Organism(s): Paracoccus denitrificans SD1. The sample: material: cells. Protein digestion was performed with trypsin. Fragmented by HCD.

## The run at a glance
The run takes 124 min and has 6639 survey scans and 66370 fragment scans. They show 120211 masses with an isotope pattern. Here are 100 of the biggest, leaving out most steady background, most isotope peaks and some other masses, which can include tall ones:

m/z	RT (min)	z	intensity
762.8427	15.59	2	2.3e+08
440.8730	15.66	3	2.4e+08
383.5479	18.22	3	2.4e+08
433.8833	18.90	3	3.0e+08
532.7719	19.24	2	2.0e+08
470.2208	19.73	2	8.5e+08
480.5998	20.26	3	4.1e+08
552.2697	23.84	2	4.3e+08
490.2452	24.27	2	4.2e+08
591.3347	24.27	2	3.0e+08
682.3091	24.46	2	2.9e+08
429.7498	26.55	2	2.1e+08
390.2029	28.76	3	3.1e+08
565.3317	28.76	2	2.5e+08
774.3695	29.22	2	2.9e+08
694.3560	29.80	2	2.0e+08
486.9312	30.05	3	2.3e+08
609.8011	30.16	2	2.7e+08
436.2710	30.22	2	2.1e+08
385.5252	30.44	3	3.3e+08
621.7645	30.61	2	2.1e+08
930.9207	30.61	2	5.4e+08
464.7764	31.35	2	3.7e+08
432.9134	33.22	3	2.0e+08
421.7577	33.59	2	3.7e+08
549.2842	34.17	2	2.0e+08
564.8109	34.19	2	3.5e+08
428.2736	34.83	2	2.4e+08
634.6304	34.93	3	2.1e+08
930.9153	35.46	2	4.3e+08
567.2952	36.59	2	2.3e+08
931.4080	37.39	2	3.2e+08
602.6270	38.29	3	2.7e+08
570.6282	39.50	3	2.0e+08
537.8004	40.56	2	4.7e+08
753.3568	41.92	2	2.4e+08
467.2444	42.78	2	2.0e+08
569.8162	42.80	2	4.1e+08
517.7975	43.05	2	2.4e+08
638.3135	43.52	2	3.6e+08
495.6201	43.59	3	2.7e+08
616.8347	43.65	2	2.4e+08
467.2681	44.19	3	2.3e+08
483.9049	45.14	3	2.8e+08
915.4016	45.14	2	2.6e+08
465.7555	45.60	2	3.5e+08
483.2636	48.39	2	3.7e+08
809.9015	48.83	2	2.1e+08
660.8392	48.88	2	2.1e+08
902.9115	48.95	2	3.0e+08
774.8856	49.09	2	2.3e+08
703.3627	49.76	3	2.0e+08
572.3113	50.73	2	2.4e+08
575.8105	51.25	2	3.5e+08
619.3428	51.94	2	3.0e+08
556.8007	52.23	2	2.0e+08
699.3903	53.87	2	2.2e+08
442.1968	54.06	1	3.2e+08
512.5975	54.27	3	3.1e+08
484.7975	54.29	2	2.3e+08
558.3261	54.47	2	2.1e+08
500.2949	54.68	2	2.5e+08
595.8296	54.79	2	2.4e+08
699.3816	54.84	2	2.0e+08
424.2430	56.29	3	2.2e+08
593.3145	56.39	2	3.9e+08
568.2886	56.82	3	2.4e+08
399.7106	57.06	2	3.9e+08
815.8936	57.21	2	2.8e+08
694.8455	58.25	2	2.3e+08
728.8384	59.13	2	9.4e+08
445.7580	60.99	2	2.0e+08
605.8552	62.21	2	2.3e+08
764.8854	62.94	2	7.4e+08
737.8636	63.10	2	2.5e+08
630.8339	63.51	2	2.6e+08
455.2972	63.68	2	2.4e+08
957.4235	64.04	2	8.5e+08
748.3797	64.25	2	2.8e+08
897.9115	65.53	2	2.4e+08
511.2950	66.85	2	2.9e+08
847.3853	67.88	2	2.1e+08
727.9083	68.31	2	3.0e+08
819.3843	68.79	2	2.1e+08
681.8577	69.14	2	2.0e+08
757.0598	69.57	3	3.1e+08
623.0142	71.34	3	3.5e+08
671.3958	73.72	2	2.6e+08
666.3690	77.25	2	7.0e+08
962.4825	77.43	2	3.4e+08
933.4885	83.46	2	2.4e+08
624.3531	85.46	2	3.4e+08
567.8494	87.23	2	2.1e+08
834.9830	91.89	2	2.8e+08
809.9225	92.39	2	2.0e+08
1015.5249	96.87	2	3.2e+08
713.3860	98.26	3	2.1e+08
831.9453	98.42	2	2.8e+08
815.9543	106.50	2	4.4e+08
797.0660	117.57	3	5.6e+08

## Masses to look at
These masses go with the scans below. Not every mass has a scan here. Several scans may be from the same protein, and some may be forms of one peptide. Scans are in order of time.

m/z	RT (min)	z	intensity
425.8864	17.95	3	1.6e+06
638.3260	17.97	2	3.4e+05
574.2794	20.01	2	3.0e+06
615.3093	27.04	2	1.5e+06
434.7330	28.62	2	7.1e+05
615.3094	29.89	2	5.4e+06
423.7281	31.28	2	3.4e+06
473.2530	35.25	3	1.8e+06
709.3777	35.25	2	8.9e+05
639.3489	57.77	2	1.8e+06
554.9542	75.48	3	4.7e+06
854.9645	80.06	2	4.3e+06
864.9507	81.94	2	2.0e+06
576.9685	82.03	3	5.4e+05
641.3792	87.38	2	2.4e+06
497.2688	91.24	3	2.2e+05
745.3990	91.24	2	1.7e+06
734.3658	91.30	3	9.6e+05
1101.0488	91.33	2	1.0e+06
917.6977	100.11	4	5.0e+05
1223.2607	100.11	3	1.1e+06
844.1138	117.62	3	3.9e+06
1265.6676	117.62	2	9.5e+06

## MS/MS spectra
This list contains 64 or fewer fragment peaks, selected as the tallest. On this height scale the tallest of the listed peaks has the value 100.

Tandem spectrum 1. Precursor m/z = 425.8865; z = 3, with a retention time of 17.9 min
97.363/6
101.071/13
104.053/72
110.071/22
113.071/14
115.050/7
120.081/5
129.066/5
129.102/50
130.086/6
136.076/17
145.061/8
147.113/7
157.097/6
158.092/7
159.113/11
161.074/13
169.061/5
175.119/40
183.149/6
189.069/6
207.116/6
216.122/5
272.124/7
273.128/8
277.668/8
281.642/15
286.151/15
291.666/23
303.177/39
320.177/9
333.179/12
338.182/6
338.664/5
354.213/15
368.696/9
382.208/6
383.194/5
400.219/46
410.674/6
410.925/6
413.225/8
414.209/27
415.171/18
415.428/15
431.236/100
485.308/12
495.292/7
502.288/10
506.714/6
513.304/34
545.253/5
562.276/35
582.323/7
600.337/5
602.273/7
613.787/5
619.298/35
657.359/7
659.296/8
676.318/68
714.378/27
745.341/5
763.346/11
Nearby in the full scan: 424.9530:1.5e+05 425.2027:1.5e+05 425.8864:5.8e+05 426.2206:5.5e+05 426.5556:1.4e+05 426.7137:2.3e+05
Best candidate: KVGDLSGGMQQR (prob. 99%)
Peak assignments: Imm-Q 101.071; Imm-M 104.053; int GG 115.050; int VG-28 129.102; int SG 145.061; int VG 157.097; y1-17 158.092; int GM-28 161.074; y1 175.119; int GM 189.069; y3^2 216.122; int VGD 272.124; y4-17^2 273.128; y4^2 281.642; y2-17 286.151; b6-18^2 291.666; y2 303.177; b7-18^2 320.177; y6^2 338.664; b4-18 382.208; b4-17 383.194; b4 400.219; y3-18 413.225; y3-17 414.209; y3 431.236; a5 485.308; b5-18 495.292; b5 513.304; y4-17 545.253; y4 562.276; b6-18 582.323; b6 600.337; y5-17 602.273; y5 619.298; b7 657.359; y6-17 659.296; y6 676.318; b8 714.378; y7-18 745.341; y7 763.346

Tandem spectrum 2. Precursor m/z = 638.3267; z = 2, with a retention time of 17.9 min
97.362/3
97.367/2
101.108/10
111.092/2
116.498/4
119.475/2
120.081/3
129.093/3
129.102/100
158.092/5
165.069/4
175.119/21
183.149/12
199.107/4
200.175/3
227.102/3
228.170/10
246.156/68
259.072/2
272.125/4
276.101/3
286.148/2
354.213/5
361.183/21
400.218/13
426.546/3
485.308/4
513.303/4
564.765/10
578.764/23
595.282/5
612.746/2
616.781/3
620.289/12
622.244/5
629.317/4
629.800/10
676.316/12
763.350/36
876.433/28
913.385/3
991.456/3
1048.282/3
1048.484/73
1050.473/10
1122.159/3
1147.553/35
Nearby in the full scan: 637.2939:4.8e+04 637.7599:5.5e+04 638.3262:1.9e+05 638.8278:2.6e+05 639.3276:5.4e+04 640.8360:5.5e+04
Same neutral mass as scan 1, in a different charge state and at about the same time. Shared peaks include that scan's b4, b5, y1, y6 and y7.
Best candidate: KVGDLSGGMQQR (prob. 99%)
Peak assignments: a1 101.108; y1-17 158.092; y1 175.119; a2 200.175; b2 228.170; int VGD 272.125; y2-17 286.148; b4 400.218; a5 485.308; b5 513.303; prec-18^2 629.317; y6 676.316; y7 763.350; y8 876.433; y9 991.456; y10 1048.484; y11 1147.553

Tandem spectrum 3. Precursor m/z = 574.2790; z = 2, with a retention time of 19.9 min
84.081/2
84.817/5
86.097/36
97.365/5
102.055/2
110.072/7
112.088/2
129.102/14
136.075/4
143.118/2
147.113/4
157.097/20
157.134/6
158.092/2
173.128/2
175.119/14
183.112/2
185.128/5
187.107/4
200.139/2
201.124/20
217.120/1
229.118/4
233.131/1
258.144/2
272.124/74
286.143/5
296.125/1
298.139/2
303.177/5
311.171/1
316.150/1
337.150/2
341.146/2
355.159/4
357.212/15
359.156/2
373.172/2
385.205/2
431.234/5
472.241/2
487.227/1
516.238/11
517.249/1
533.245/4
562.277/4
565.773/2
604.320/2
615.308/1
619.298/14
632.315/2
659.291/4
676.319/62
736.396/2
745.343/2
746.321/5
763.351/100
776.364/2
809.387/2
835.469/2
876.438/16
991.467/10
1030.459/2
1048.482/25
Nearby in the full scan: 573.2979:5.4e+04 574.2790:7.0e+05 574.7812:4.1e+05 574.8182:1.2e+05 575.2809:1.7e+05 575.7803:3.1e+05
Against scan 1, this peptide measures about 128.09 Da lighter. Recurring here: that scan's y1, y2, y3, y4, y5, y6 and y7. Moved by the same mass: that scan's b4 to 272.124 (b3 here), b5 to 385.205 (b4 here), b6 to 472.241 (b5 here).
Best candidate: VGDLSGGMQQR (prob. 99%)
Peak assignments: Imm-L/I 86.097; Imm-R-17 112.088; a2 129.102; b2 157.097; y1-17 158.092; int LS-28 173.128; y1 175.119; int LS-18 183.112; int LS 201.124; int DL 229.118; int LSG 258.144; b3 272.124; int DLS-18 298.139; y2 303.177; int DLS 316.150; a4 357.212; y7-18^2 373.172; b4 385.205; y3 431.234; b5 472.241; y9-18^2 487.227; y10-17^2 516.238; y4 562.277; prec-17^2 565.773; y5 619.298; y6-17 659.291; y6 676.319; y7-18 745.343; y7-17 746.321; y7 763.351; y8 876.438; y9 991.467; y10 1048.482

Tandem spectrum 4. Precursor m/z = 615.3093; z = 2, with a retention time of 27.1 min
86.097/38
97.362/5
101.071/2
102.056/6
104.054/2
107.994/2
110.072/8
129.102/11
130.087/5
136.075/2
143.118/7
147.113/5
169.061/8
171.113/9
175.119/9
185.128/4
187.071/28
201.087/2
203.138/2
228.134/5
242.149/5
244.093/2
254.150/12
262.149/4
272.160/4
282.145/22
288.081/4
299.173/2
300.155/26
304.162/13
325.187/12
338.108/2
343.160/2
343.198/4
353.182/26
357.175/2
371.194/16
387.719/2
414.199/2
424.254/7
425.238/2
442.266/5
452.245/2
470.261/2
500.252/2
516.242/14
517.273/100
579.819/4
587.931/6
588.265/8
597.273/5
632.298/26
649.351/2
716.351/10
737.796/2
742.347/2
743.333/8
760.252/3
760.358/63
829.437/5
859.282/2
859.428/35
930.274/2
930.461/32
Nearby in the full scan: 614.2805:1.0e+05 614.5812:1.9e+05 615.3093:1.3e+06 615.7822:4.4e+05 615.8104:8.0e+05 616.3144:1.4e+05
Best candidate: EGLAVQDPASSR (prob. 99%)
Peak assignments: Imm-L/I 86.097; Imm-Q 101.071; a1 102.056; int GL-28 143.118; b2-18 169.061; int GL 171.113; y1 175.119; int LA 185.128; b2 187.071; int VQ 228.134; int GLA 242.149; int QD 244.093; y2 262.149; a3 272.160; b3-18 282.145; int AVQ 299.173; b3 300.155; int VQD 343.160; a4 343.198; b4-18 353.182; b4 371.194; int AVQD 414.199; a5 442.266; b5-18 452.245; b5 470.261; y5 517.273; y6 632.298; y7-18 742.347; y7-17 743.333; y7 760.358; y8 859.428; y9 930.461

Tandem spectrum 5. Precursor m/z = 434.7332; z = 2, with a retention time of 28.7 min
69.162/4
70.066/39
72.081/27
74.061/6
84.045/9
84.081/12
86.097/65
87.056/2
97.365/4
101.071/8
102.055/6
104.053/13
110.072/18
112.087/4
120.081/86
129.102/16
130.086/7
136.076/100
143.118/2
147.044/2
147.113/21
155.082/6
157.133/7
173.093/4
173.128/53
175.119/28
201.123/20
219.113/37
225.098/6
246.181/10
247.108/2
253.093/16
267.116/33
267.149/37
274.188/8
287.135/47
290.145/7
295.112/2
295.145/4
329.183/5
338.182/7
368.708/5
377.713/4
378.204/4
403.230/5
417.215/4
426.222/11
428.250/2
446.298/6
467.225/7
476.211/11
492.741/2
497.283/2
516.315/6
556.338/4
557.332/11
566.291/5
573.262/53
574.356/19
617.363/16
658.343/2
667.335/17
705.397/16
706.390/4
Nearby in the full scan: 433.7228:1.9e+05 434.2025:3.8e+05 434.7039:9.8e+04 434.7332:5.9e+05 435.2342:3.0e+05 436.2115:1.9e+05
Best candidate: YMQSLVK (prob. 99%)
Peak assignments: Imm-V 72.081; Imm-Q-17 84.045; Imm-K-17 84.081; Imm-L/I 86.097; Imm-Q 101.071; Imm-M 104.053; y1-18 129.102; y1-17 130.086; Imm-Y 136.076; y1 147.113; y2 246.181; a2 267.116; b2 295.112; int QSL 329.183; prec-17^2 426.222; int QSLV 428.250; y4 446.298; y5-17 557.332; y5 574.356; y6 705.397

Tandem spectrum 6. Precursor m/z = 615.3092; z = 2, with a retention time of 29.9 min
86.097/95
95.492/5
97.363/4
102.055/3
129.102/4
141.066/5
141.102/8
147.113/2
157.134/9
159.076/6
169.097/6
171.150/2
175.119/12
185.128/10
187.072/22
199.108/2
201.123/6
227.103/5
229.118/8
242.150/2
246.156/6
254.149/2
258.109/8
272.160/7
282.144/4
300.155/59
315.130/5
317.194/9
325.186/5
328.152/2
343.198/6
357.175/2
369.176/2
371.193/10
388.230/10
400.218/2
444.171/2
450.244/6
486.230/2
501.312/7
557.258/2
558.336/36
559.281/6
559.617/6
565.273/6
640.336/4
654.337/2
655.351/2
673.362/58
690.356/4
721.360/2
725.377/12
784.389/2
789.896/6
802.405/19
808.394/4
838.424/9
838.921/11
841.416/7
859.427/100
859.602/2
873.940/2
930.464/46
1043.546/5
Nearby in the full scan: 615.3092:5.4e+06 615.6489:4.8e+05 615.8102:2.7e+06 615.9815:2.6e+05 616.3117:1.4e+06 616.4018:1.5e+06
The same precursor as scan 4, but 3 min later. The peaks in common include scan 4's b2, b3, b4, y1, y8 and y9.
Best candidate: EGLAVQDPASSR (prob. 90%)
Peak assignments: Imm-L/I 86.097; a1 102.055; int PA-28 141.102; int LA-28 157.134; a2 159.076; int PA 169.097; y1 175.119; int LA 185.128; b2 187.072; int GLA 242.150; a3 272.160; b3-18 282.144; b3 300.155; a4 343.198; b4 371.193; y8-18 841.416; y8 859.427; y9 930.464; y10 1043.546
Apparently also in the isolation window: ADLAGENGLAAAR [z=2] - y2 246.156; y3 317.194; y4 388.230; y5 501.312; b6 557.258; y6 558.336

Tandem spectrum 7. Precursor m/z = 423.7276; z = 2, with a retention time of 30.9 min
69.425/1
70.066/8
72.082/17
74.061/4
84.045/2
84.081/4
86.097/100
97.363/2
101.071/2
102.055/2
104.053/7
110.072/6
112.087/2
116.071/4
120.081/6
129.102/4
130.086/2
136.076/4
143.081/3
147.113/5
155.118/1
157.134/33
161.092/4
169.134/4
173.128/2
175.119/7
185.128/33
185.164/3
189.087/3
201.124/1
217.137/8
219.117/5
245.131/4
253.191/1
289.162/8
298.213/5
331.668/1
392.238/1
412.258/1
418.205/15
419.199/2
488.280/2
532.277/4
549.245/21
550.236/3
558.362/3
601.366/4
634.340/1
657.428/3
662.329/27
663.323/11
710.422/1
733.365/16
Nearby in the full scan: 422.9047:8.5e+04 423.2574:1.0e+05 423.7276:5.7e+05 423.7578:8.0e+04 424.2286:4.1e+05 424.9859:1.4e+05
Best candidate: IALMEGGR (prob. 99%)
Peak assignments: Imm-E-18 84.045; Imm-L/I 86.097; Imm-E 102.055; Imm-M 104.053; Imm-R-17 112.087; a2 157.134; y1 175.119; b2 185.128; int LM-28 217.137; int LM 245.131; y3 289.162; b3 298.213; y6^2 331.668; y4 418.205; y5 549.245; y6 662.329; y7 733.365

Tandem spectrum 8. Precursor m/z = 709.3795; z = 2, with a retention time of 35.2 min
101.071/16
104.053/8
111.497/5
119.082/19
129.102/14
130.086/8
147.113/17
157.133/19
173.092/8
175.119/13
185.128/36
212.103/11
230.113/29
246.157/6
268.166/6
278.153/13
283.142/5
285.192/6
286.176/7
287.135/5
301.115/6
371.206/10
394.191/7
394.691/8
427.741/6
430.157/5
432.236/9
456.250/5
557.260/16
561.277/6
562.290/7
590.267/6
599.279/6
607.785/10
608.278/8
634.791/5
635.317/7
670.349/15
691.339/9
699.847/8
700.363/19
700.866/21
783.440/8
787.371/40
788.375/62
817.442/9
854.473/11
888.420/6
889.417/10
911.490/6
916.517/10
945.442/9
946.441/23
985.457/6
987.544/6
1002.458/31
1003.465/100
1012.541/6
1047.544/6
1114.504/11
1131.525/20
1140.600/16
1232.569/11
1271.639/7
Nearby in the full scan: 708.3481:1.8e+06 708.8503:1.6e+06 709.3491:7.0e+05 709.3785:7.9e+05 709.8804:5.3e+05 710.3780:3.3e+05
Best candidate: RVDAVEIAGTQMK (prob. 99%)
Peak assignments: Imm-Q 101.071; Imm-M 104.053; y1-18 129.102; y1-17 130.086; y1 147.113; int AGT-18 212.103; int AGT 230.113; y2 278.153; int GTQ 287.135; b3 371.206; b8^2 427.741; b9^2 456.250; b11-17^2 562.290; y6 635.317; b6 670.349; prec-17^2 700.866; b7 783.440; b8 854.473; b9 911.490; b10 1012.541; y10 1047.544; b11 1140.600; b12 1271.639
Apparently also in the isolation window: LATQGGTPEEWAR [z=2] - y1 175.119; b2 185.128; y2 246.157; b3 286.176; y3 432.236; y4 561.277; y6 787.371; y7 888.420; y8 945.442; y9 1002.458

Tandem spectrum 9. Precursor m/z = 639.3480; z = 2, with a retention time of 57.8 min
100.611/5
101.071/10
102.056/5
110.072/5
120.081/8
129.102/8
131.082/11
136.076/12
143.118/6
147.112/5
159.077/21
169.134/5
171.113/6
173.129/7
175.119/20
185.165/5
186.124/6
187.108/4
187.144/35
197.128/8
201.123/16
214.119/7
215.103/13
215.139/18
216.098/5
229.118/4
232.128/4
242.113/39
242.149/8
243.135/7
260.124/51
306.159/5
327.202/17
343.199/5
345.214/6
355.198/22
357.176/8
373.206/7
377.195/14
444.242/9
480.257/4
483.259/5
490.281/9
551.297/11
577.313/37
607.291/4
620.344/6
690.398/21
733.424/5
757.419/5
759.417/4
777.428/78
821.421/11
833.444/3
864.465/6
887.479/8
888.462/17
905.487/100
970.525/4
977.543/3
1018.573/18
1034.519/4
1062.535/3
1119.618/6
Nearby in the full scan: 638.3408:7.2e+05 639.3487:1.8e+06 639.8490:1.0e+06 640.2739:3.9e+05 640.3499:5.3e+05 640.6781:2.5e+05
Best candidate: SATIQSISIAMR (prob. 99%)
Peak assignments: Imm-Q 101.071; a2 131.082; b2 159.077; int SI-28 173.129; y1 175.119; int TI-28 187.144; int TI-18 197.128; int SI 201.123; int TI 215.139; int QS 216.098; a3 232.128; b3-18 242.113; int IQ 242.149; b3 260.124; y2 306.159; int TIQ 343.199; a4 345.214; b4-18 355.198; b4 373.206; y3 377.195; y8-18^2 444.242; b5-18 483.259; y4 490.281; y5 577.313; y6 690.398; y7-18 759.417; y7 777.428; y8-18 887.479; y8-17 888.462; y8 905.487; y9 1018.573; y10 1119.618

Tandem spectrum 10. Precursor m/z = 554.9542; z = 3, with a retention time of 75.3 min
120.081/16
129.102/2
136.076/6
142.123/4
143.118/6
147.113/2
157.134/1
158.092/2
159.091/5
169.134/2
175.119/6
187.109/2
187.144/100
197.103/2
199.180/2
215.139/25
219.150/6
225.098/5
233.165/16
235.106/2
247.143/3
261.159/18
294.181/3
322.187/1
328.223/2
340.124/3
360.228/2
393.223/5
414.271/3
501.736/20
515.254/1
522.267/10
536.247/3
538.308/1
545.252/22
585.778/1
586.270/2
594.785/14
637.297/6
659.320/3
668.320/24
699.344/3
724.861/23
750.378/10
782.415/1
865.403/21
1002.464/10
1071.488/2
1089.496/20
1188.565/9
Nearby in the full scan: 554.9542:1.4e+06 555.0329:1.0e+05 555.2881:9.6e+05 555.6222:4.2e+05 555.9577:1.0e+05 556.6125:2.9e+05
Best candidate: TIIFVSHDLDEAFR (prob. 99%)
Peak assignments: Imm-F 120.081; y1-17 158.092; y1 175.119; int VS 187.109; a2 187.144; int SH-28 197.103; b2 215.139; int FV-28 219.150; int SH 225.098; int IF-28 233.165; int FV 247.143; int IF 261.159; y2 322.187; b3 328.223; int SHD 340.124; int IFV 360.228; y3 393.223; y8^2 501.736; y4 522.267; y9-18^2 536.247; y9^2 545.252; y10-18^2 585.778; y10-17^2 586.270; y10^2 594.785; y5 637.297; y11-18^2 659.320; y11^2 668.320; y12^2 724.861; y6 750.378; y7 865.403; y8 1002.464; y9-18 1071.488; y9 1089.496; y10 1188.565

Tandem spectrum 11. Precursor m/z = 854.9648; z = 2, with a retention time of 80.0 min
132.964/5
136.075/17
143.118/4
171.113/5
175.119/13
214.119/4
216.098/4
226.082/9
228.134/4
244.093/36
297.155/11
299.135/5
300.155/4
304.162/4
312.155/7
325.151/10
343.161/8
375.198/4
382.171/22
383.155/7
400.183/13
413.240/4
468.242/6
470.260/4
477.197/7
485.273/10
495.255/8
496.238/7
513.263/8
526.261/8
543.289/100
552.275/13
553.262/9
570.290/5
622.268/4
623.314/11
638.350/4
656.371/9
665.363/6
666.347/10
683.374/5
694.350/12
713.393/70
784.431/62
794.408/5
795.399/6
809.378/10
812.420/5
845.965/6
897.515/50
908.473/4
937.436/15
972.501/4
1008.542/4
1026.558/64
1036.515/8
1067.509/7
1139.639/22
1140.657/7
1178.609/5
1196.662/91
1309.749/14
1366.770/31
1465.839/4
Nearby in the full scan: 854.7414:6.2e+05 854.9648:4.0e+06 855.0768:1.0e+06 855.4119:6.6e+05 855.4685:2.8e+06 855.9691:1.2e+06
Best candidate: ENVGLGLELAGIPAAER (prob. 99%)
Peak assignments: y1 175.119; int NV 214.119; a2 216.098; b2-18 226.082; int GLG 228.134; b2 244.093; int GLE 300.155; y2 304.162; b3-18 325.151; b3 343.161; y3 375.198; b4-18 382.171; b4-17 383.155; b4 400.183; int LGLE 413.240; a5 485.273; b5-18 495.255; b5-17 496.238; b5 513.263; y5-17 526.261; y5 543.289; b6-18 552.275; b6-17 553.262; b6 570.290; y6 656.371; b7-18 665.363; b7-17 666.347; b7 683.374; y7 713.393; y8 784.431; b8-18 794.408; b8 812.420; prec-18^2 845.965; y9 897.515; b9-17 908.473; y10-18 1008.542; y10 1026.558; y11 1139.639; y12 1196.662; y13 1309.749; y14 1366.770; y15 1465.839
Apparently also in the isolation window: LGIPTYDPSAYYNAVQDAPYTSR [z=3] - b2 171.113; y5 623.314; y6 694.350; y7 809.378; y8 937.436

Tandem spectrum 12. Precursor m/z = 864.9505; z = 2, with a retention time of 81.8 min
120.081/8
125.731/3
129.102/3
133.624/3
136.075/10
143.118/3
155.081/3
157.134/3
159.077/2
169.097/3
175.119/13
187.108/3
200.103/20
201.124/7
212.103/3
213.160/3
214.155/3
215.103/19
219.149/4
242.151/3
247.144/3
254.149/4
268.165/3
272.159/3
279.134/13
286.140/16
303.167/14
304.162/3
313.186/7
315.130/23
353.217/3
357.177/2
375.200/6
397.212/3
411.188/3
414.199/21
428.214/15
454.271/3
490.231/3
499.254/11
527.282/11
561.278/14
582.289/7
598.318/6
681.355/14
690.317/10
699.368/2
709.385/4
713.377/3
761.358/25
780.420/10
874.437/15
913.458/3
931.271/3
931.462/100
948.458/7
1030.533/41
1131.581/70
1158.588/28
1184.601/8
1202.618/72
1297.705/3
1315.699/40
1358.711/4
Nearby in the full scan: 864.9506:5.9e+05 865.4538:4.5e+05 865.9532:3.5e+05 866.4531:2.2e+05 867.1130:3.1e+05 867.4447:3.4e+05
Best candidate: VDAQLATVGLAEWAER (prob. 99%)
Peak assignments: y1 175.119; a2 187.108; int AQ 200.103; int TV 201.124; int QL-28 214.155; b2 215.103; int QL 242.151; int ATV-18 254.149; int ATV 272.159; b3 286.140; y2 304.162; int AQL 313.186; int DAQ 315.130; y3 375.200; b4 414.199; int DAQL 428.214; b5 527.282; y4 561.278; b6 598.318; b7-18 681.355; y5 690.317; b7 699.368; y13-18^2 713.377; y6 761.358; b8-18 780.420; y7 874.437; y8-18 913.458; y8 931.462; y9 1030.533; y10 1131.581; y11-18 1184.601; y11 1202.618; y12 1315.699

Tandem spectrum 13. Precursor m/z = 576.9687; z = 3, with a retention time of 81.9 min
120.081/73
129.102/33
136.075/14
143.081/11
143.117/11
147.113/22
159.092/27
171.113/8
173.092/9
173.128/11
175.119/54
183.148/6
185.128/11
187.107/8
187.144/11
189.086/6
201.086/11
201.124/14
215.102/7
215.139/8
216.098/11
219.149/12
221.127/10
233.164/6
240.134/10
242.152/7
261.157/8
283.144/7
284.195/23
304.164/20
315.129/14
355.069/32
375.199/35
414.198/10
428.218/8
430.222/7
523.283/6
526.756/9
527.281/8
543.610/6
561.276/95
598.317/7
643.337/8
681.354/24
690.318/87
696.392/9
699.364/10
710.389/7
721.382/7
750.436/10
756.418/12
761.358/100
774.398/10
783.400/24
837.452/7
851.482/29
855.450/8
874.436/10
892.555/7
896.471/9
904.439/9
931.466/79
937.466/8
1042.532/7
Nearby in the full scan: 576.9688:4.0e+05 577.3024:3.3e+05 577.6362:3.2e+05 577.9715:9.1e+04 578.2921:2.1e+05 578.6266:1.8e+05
Same neutral mass as scan 12, at another charge and at about the same time. The peaks in common include scan 12's y1, y2, y3, y4, y5, y6, y7 and y8.
Best candidate: VDAQLATVGLAEWAER (prob. 99%)
Peak assignments: int GL-28 143.117; Imm-W 159.092; int GL 171.113; int AT 173.092; int TV-28 173.128; y1 175.119; int LA 185.128; a2 187.107; int AE 201.086; int TV 201.124; b2 215.102; y2 304.164; int DAQ 315.129; y3 375.199; b4 414.198; b5 527.281; y4 561.276; b6 598.317; b7-18 681.354; y5 690.318; b7 699.364; y6 761.358; b9-18 837.452; b9 855.450; y7 874.436; y8 931.466

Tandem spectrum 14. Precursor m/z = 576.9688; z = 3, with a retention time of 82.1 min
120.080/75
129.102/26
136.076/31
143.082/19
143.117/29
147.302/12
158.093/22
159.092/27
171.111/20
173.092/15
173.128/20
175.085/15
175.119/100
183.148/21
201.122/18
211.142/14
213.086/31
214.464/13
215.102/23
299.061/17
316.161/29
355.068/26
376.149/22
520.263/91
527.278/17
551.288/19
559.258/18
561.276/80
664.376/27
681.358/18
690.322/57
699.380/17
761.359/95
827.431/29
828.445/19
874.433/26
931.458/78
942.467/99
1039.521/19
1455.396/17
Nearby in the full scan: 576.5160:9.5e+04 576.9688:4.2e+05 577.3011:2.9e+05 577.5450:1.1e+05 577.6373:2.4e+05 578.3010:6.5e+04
Same precursor as scan 13 and at about the same time. Recurring here: that scan's b5, b7, y1, y4, y5, y6, y7 and y8.
Best candidate: VDAQLATVGLAEWAER (prob. 99%)
Peak assignments: int GL-28 143.117; y1-17 158.093; Imm-W 159.092; int GL 171.111; int AT 173.092; int TV-28 173.128; y1 175.119; int TV 201.122; b2 215.102; b5 527.278; y4 561.276; b7-18 681.358; y5 690.322; b7 699.380; y6 761.359; y7 874.433; y8 931.458

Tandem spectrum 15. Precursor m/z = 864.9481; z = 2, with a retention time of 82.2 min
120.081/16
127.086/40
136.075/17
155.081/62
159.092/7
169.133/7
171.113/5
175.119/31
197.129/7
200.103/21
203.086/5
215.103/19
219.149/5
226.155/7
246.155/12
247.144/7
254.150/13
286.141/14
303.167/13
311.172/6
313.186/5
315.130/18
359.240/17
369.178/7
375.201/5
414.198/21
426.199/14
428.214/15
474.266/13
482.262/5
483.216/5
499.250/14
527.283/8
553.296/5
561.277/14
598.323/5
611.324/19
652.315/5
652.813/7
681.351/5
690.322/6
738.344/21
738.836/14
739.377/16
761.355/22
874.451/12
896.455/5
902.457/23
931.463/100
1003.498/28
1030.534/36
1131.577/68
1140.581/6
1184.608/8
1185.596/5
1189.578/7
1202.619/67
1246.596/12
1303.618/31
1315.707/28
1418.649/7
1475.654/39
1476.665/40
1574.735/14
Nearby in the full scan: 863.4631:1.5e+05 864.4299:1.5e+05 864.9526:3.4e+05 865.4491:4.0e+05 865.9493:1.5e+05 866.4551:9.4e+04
The same neutral mass as scan 13, at another charge and at about the same time. Recurring here: that scan's b6, y1, y3, y4, y5, y6, y7 and y8.
Best candidate: VDAQLATVGLAEWAER (prob. 99%)
Peak assignments: Imm-W 159.092; int GL 171.113; y1 175.119; int AQ 200.103; b2 215.103; b3 286.141; int AQL 313.186; int DAQ 315.130; y3 375.201; b4 414.198; int DAQL 428.214; b5 527.283; y4 561.277; b6 598.323; b7-18 681.351; y5 690.322; y6 761.355; y7 874.451; y8 931.463; y9 1030.534; y10 1131.577; y11-18 1184.608; y11-17 1185.596; y11 1202.619; y12 1315.707

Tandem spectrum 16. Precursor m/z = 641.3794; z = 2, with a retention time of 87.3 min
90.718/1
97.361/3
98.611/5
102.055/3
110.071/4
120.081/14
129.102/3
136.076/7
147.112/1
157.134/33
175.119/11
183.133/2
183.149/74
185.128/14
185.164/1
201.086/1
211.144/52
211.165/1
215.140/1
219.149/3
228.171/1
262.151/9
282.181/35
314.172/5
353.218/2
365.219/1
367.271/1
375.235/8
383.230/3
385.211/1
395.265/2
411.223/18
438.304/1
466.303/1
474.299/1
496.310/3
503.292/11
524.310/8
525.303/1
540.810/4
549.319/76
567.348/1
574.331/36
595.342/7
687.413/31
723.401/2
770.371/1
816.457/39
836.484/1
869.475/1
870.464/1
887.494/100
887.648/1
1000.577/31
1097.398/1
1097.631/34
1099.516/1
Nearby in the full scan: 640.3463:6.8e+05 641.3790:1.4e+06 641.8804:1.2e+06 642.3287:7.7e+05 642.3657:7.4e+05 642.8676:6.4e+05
Best candidate: ALPLAELAQLSR (prob. 99%)
Peak assignments: Imm-E 102.055; a2 157.134; y1 175.119; int LP-28 183.149; b2 185.128; int AE 201.086; int LP 211.144; y2 262.151; b3 282.181; int LAE 314.172; a4 367.271; y3 375.235; int AELA 385.211; b4 395.265; int PLAE 411.223; a5 438.304; b5 466.303; y4 503.292; int PLAEL 524.310; y10-17^2 540.810; y10^2 549.319; a6 567.348; y5 574.331; b6 595.342; y6 687.413; y7 816.457; y8-18 869.475; y8-17 870.464; y8 887.494; y9 1000.577; y10 1097.631

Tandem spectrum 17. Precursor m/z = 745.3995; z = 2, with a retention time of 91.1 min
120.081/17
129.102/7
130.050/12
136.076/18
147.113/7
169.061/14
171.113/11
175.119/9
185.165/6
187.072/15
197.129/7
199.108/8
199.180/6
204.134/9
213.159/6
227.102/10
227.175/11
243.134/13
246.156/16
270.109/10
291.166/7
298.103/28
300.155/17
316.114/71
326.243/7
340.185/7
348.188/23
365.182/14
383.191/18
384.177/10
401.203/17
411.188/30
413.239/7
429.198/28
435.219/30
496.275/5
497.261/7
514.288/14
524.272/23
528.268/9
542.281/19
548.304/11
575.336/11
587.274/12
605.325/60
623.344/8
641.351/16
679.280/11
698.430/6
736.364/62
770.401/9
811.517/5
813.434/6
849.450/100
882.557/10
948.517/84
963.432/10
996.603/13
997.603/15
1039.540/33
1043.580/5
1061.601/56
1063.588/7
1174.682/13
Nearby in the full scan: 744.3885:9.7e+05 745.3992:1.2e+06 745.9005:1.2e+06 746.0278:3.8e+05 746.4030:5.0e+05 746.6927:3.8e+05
Best candidate: EGEILVLMGLSGSGK (prob. 99%)
Peak assignments: y1-18 129.102; y1 147.113; b2-18 169.061; int GL 171.113; int LV-28 185.165; b2 187.072; int IL-28 199.180; y2 204.134; int LV 213.159; int IL 227.175; int EI 243.134; y3 291.166; b3-18 298.103; int GEI 300.155; b3 316.114; int ILV 326.243; y4 348.188; a4 401.203; b4-18 411.188; int GEIL 413.239; b4 429.198; y5 435.219; a5 514.288; b5-18 524.272; b5 542.281; y6 548.304; y7 605.325; b6-18 623.344; b6 641.351; y8 736.364; y9 849.450; y10 948.517; y11 1061.601; y12 1174.682

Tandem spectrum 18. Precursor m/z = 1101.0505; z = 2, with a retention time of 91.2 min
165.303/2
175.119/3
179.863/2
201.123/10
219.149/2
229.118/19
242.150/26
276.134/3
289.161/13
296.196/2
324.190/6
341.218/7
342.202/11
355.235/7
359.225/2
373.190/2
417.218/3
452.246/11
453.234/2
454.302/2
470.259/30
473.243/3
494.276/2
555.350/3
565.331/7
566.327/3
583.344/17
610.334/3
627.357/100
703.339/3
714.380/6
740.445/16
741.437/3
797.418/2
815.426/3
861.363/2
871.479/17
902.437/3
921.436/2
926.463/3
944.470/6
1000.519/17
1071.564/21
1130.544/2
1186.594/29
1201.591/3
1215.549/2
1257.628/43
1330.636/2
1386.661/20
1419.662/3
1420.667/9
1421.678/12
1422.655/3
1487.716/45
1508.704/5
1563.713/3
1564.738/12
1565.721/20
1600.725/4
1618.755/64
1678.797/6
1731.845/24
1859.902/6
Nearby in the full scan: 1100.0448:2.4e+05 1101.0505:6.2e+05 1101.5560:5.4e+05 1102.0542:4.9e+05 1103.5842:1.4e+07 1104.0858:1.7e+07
Best candidate: EVIQIMTEADAEMLPLQGGR (prob. 99%)
Peak assignments: y1 175.119; a2 201.123; b2 229.118; int IQ 242.150; y3 289.161; b3-18 324.190; int VIQ 341.218; b3 342.202; int IQI 355.235; int QIM 373.190; y4 417.218; b4-18 452.246; b4-17 453.234; int VIQI 454.302; b4 470.259; a5 555.350; b5-18 565.331; b5-17 566.327; b5 583.344; y6-17 610.334; y6 627.357; b6 714.380; y7 740.445; b7-18 797.418; b7 815.426; y8 871.479; y17-18^2 921.436; b8-18 926.463; b8 944.470; y9 1000.519; y10 1071.564; b10 1130.544; y11 1186.594; b11 1201.591; y12 1257.628; b12 1330.636; y13 1386.661; y14 1487.716; y15-18 1600.725; y15 1618.755; y16 1731.845; y17 1859.902

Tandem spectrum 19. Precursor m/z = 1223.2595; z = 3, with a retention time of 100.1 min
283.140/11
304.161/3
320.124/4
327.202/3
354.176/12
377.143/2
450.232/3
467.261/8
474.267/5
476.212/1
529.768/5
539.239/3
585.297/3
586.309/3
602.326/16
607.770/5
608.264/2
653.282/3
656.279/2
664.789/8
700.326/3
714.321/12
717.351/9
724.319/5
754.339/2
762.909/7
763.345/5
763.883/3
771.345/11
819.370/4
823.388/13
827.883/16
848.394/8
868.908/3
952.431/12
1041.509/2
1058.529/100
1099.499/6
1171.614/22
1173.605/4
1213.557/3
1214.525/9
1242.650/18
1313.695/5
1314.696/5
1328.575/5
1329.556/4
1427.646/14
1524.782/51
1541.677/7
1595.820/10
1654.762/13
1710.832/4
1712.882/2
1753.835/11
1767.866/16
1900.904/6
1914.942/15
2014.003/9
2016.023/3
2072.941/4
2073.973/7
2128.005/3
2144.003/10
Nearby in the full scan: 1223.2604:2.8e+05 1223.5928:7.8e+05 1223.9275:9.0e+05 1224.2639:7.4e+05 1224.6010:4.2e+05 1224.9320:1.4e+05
Best candidate: MQAAHNAVEFDNVNIVFGDAPNAALPLMDQGLER (prob. 99%)
Peak assignments: int APN 283.140; y2 304.161; int FGD 320.124; int VNI 327.202; int APNA 354.176; int FDN 377.143; int PNAAL 467.261; y4 474.267; int FDNV 476.212; y9^2 529.768; b5 539.239; y5-17 585.297; y10^2 586.309; y5 602.326; b11^2 607.770; b6 653.282; b12-17^2 656.279; b12^2 664.789; y6-17 700.326; b13^2 714.321; y6 717.351; b7 724.319; b14^2 771.345; b15-17^2 819.370; b8 823.388; b15^2 827.883; y7 848.394; b16-17^2 868.908; b9 952.431; y9-17 1041.509; y9 1058.529; b10 1099.499; y10 1171.614; b23^2 1213.557; b11 1214.525; y11 1242.650; y12 1313.695; y12 13C 1314.696; b12 1328.575; b13 1427.646; y14 1524.782; b14 1541.677; y15 1595.820; b15 1654.762; y16 1710.832; b16 1753.835; y17 1767.866; b17 1900.904; y18 1914.942; y19 2014.003; b19 2072.941; b20 2144.003

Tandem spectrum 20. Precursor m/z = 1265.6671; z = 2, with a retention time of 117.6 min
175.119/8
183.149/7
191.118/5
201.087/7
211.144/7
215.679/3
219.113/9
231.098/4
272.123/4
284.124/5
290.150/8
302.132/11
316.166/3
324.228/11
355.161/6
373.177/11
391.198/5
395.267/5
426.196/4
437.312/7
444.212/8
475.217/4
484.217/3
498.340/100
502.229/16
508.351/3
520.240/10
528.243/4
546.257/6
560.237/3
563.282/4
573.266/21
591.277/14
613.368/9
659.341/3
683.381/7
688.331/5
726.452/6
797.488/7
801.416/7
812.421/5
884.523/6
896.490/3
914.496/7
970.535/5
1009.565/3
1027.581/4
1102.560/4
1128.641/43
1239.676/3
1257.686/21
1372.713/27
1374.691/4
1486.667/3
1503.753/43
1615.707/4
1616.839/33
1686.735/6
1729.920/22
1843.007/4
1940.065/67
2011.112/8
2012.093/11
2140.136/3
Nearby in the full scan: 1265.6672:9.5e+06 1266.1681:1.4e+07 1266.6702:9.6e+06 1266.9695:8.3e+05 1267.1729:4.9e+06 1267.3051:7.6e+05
Best candidate: AFATEAPILLMDEPFSALDPLIR (prob. 99%)
Peak assignments: y1 175.119; int PI-28 183.149; a2 191.118; int EA 201.087; int PI 211.144; b2 219.113; int TE 231.098; b3 290.150; int PIL 324.228; b4 391.198; int APIL 395.267; int PILL 437.312; y4 498.340; b5-18 502.229; b5 520.240; a6 563.282; b6-18 573.266; b6 591.277; y5 613.368; int PILLMD 683.381; b7 688.331; y6 726.452; y7 797.488; b8 801.416; y8 884.523; b9-18 896.490; b9 914.496; y17^2 970.535; b10-18 1009.565; b10 1027.581; y10 1128.641; y11-18 1239.676; y11 1257.686; y12 1372.713; y13 1503.753; y14 1616.839; y15 1729.920; y16 1843.007; y17 1940.065; y18 2011.112; y19 2140.136

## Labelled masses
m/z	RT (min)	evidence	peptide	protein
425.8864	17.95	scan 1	KVGDLSGGMQQR	ABC transporter related protein (A1B3A2)
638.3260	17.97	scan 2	KVGDLSGGMQQR	ABC transporter related protein (A1B3A2)
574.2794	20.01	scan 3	VGDLSGGMQQR	ABC transporter related protein (A1B3A2)
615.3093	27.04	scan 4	EGLAVQDPASSR	Transcriptional regulator, IclR family (A1B7V4)
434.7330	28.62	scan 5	YMQSLVK	Transcriptional regulator, IclR family (A1B7V4)
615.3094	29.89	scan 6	EGLAVQDPASSR	Transcriptional regulator, IclR family (A1B7V4)
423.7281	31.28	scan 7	IALMEGGR	ABC transporter related protein (A1B3A2)
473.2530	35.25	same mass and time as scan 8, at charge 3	RVDAVEIAGTQMK	Transcriptional regulator, IclR family (A1B7V4)
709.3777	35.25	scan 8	RVDAVEIAGTQMK	Transcriptional regulator, IclR family (A1B7V4)
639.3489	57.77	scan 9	SATIQSISIAMR	Transcriptional regulator, IclR family (A1B7V4)
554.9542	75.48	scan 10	TIIFVSHDLDEAFR	ABC transporter related protein (A1B3A2)
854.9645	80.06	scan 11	ENVGLGLELAGIPAAER	ABC transporter related protein (A1B3A2)
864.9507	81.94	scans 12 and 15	VDAQLATVGLAEWAER	ABC transporter related protein (A1B3A2)
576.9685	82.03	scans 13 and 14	VDAQLATVGLAEWAER	ABC transporter related protein (A1B3A2)
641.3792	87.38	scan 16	ALPLAELAQLSR	Transcriptional regulator, IclR family (A1B7V4)
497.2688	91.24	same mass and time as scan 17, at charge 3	EGEILVLMGLSGSGK	ABC transporter related protein (A1B3A2)
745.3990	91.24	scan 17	EGEILVLMGLSGSGK	ABC transporter related protein (A1B3A2)
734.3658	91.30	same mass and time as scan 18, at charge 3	EVIQIMTEADAEMLPLQGGR	ABC transporter related protein (A1B3A2)
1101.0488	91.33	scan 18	EVIQIMTEADAEMLPLQGGR	ABC transporter related protein (A1B3A2)
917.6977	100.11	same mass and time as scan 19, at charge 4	MQAAHNAVEFDNVNIVFGDAPNAALPLMDQGLER	ABC transporter related protein (A1B3A2)
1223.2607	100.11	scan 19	MQAAHNAVEFDNVNIVFGDAPNAALPLMDQGLER	ABC transporter related protein (A1B3A2)
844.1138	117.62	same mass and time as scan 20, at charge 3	AFATEAPILLMDEPFSALDPLIR	ABC transporter related protein (A1B3A2)
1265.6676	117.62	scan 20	AFATEAPILLMDEPFSALDPLIR	ABC transporter related protein (A1B3A2)

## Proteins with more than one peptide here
- Scans 1, 2, 3, 7, 10, 11, 12, 13, 14, 15, 17, 18, 19 and 20: 10 peptides of ABC transporter related protein (Pden_1901, A1B3A2). These scans cover residues 5-38, 60-74, 136-152, 156-183, 189-211, 228-241, 246-253 and 309-328 of its 352 residues.
- Scans 4, 5, 6, 8, 9 and 16: 5 peptides of Transcriptional regulator, IclR family (Pden_3528, A1B7V4). These scans cover residues 20-31, 42-53, 62-80 and 97-109 of its 265 residues.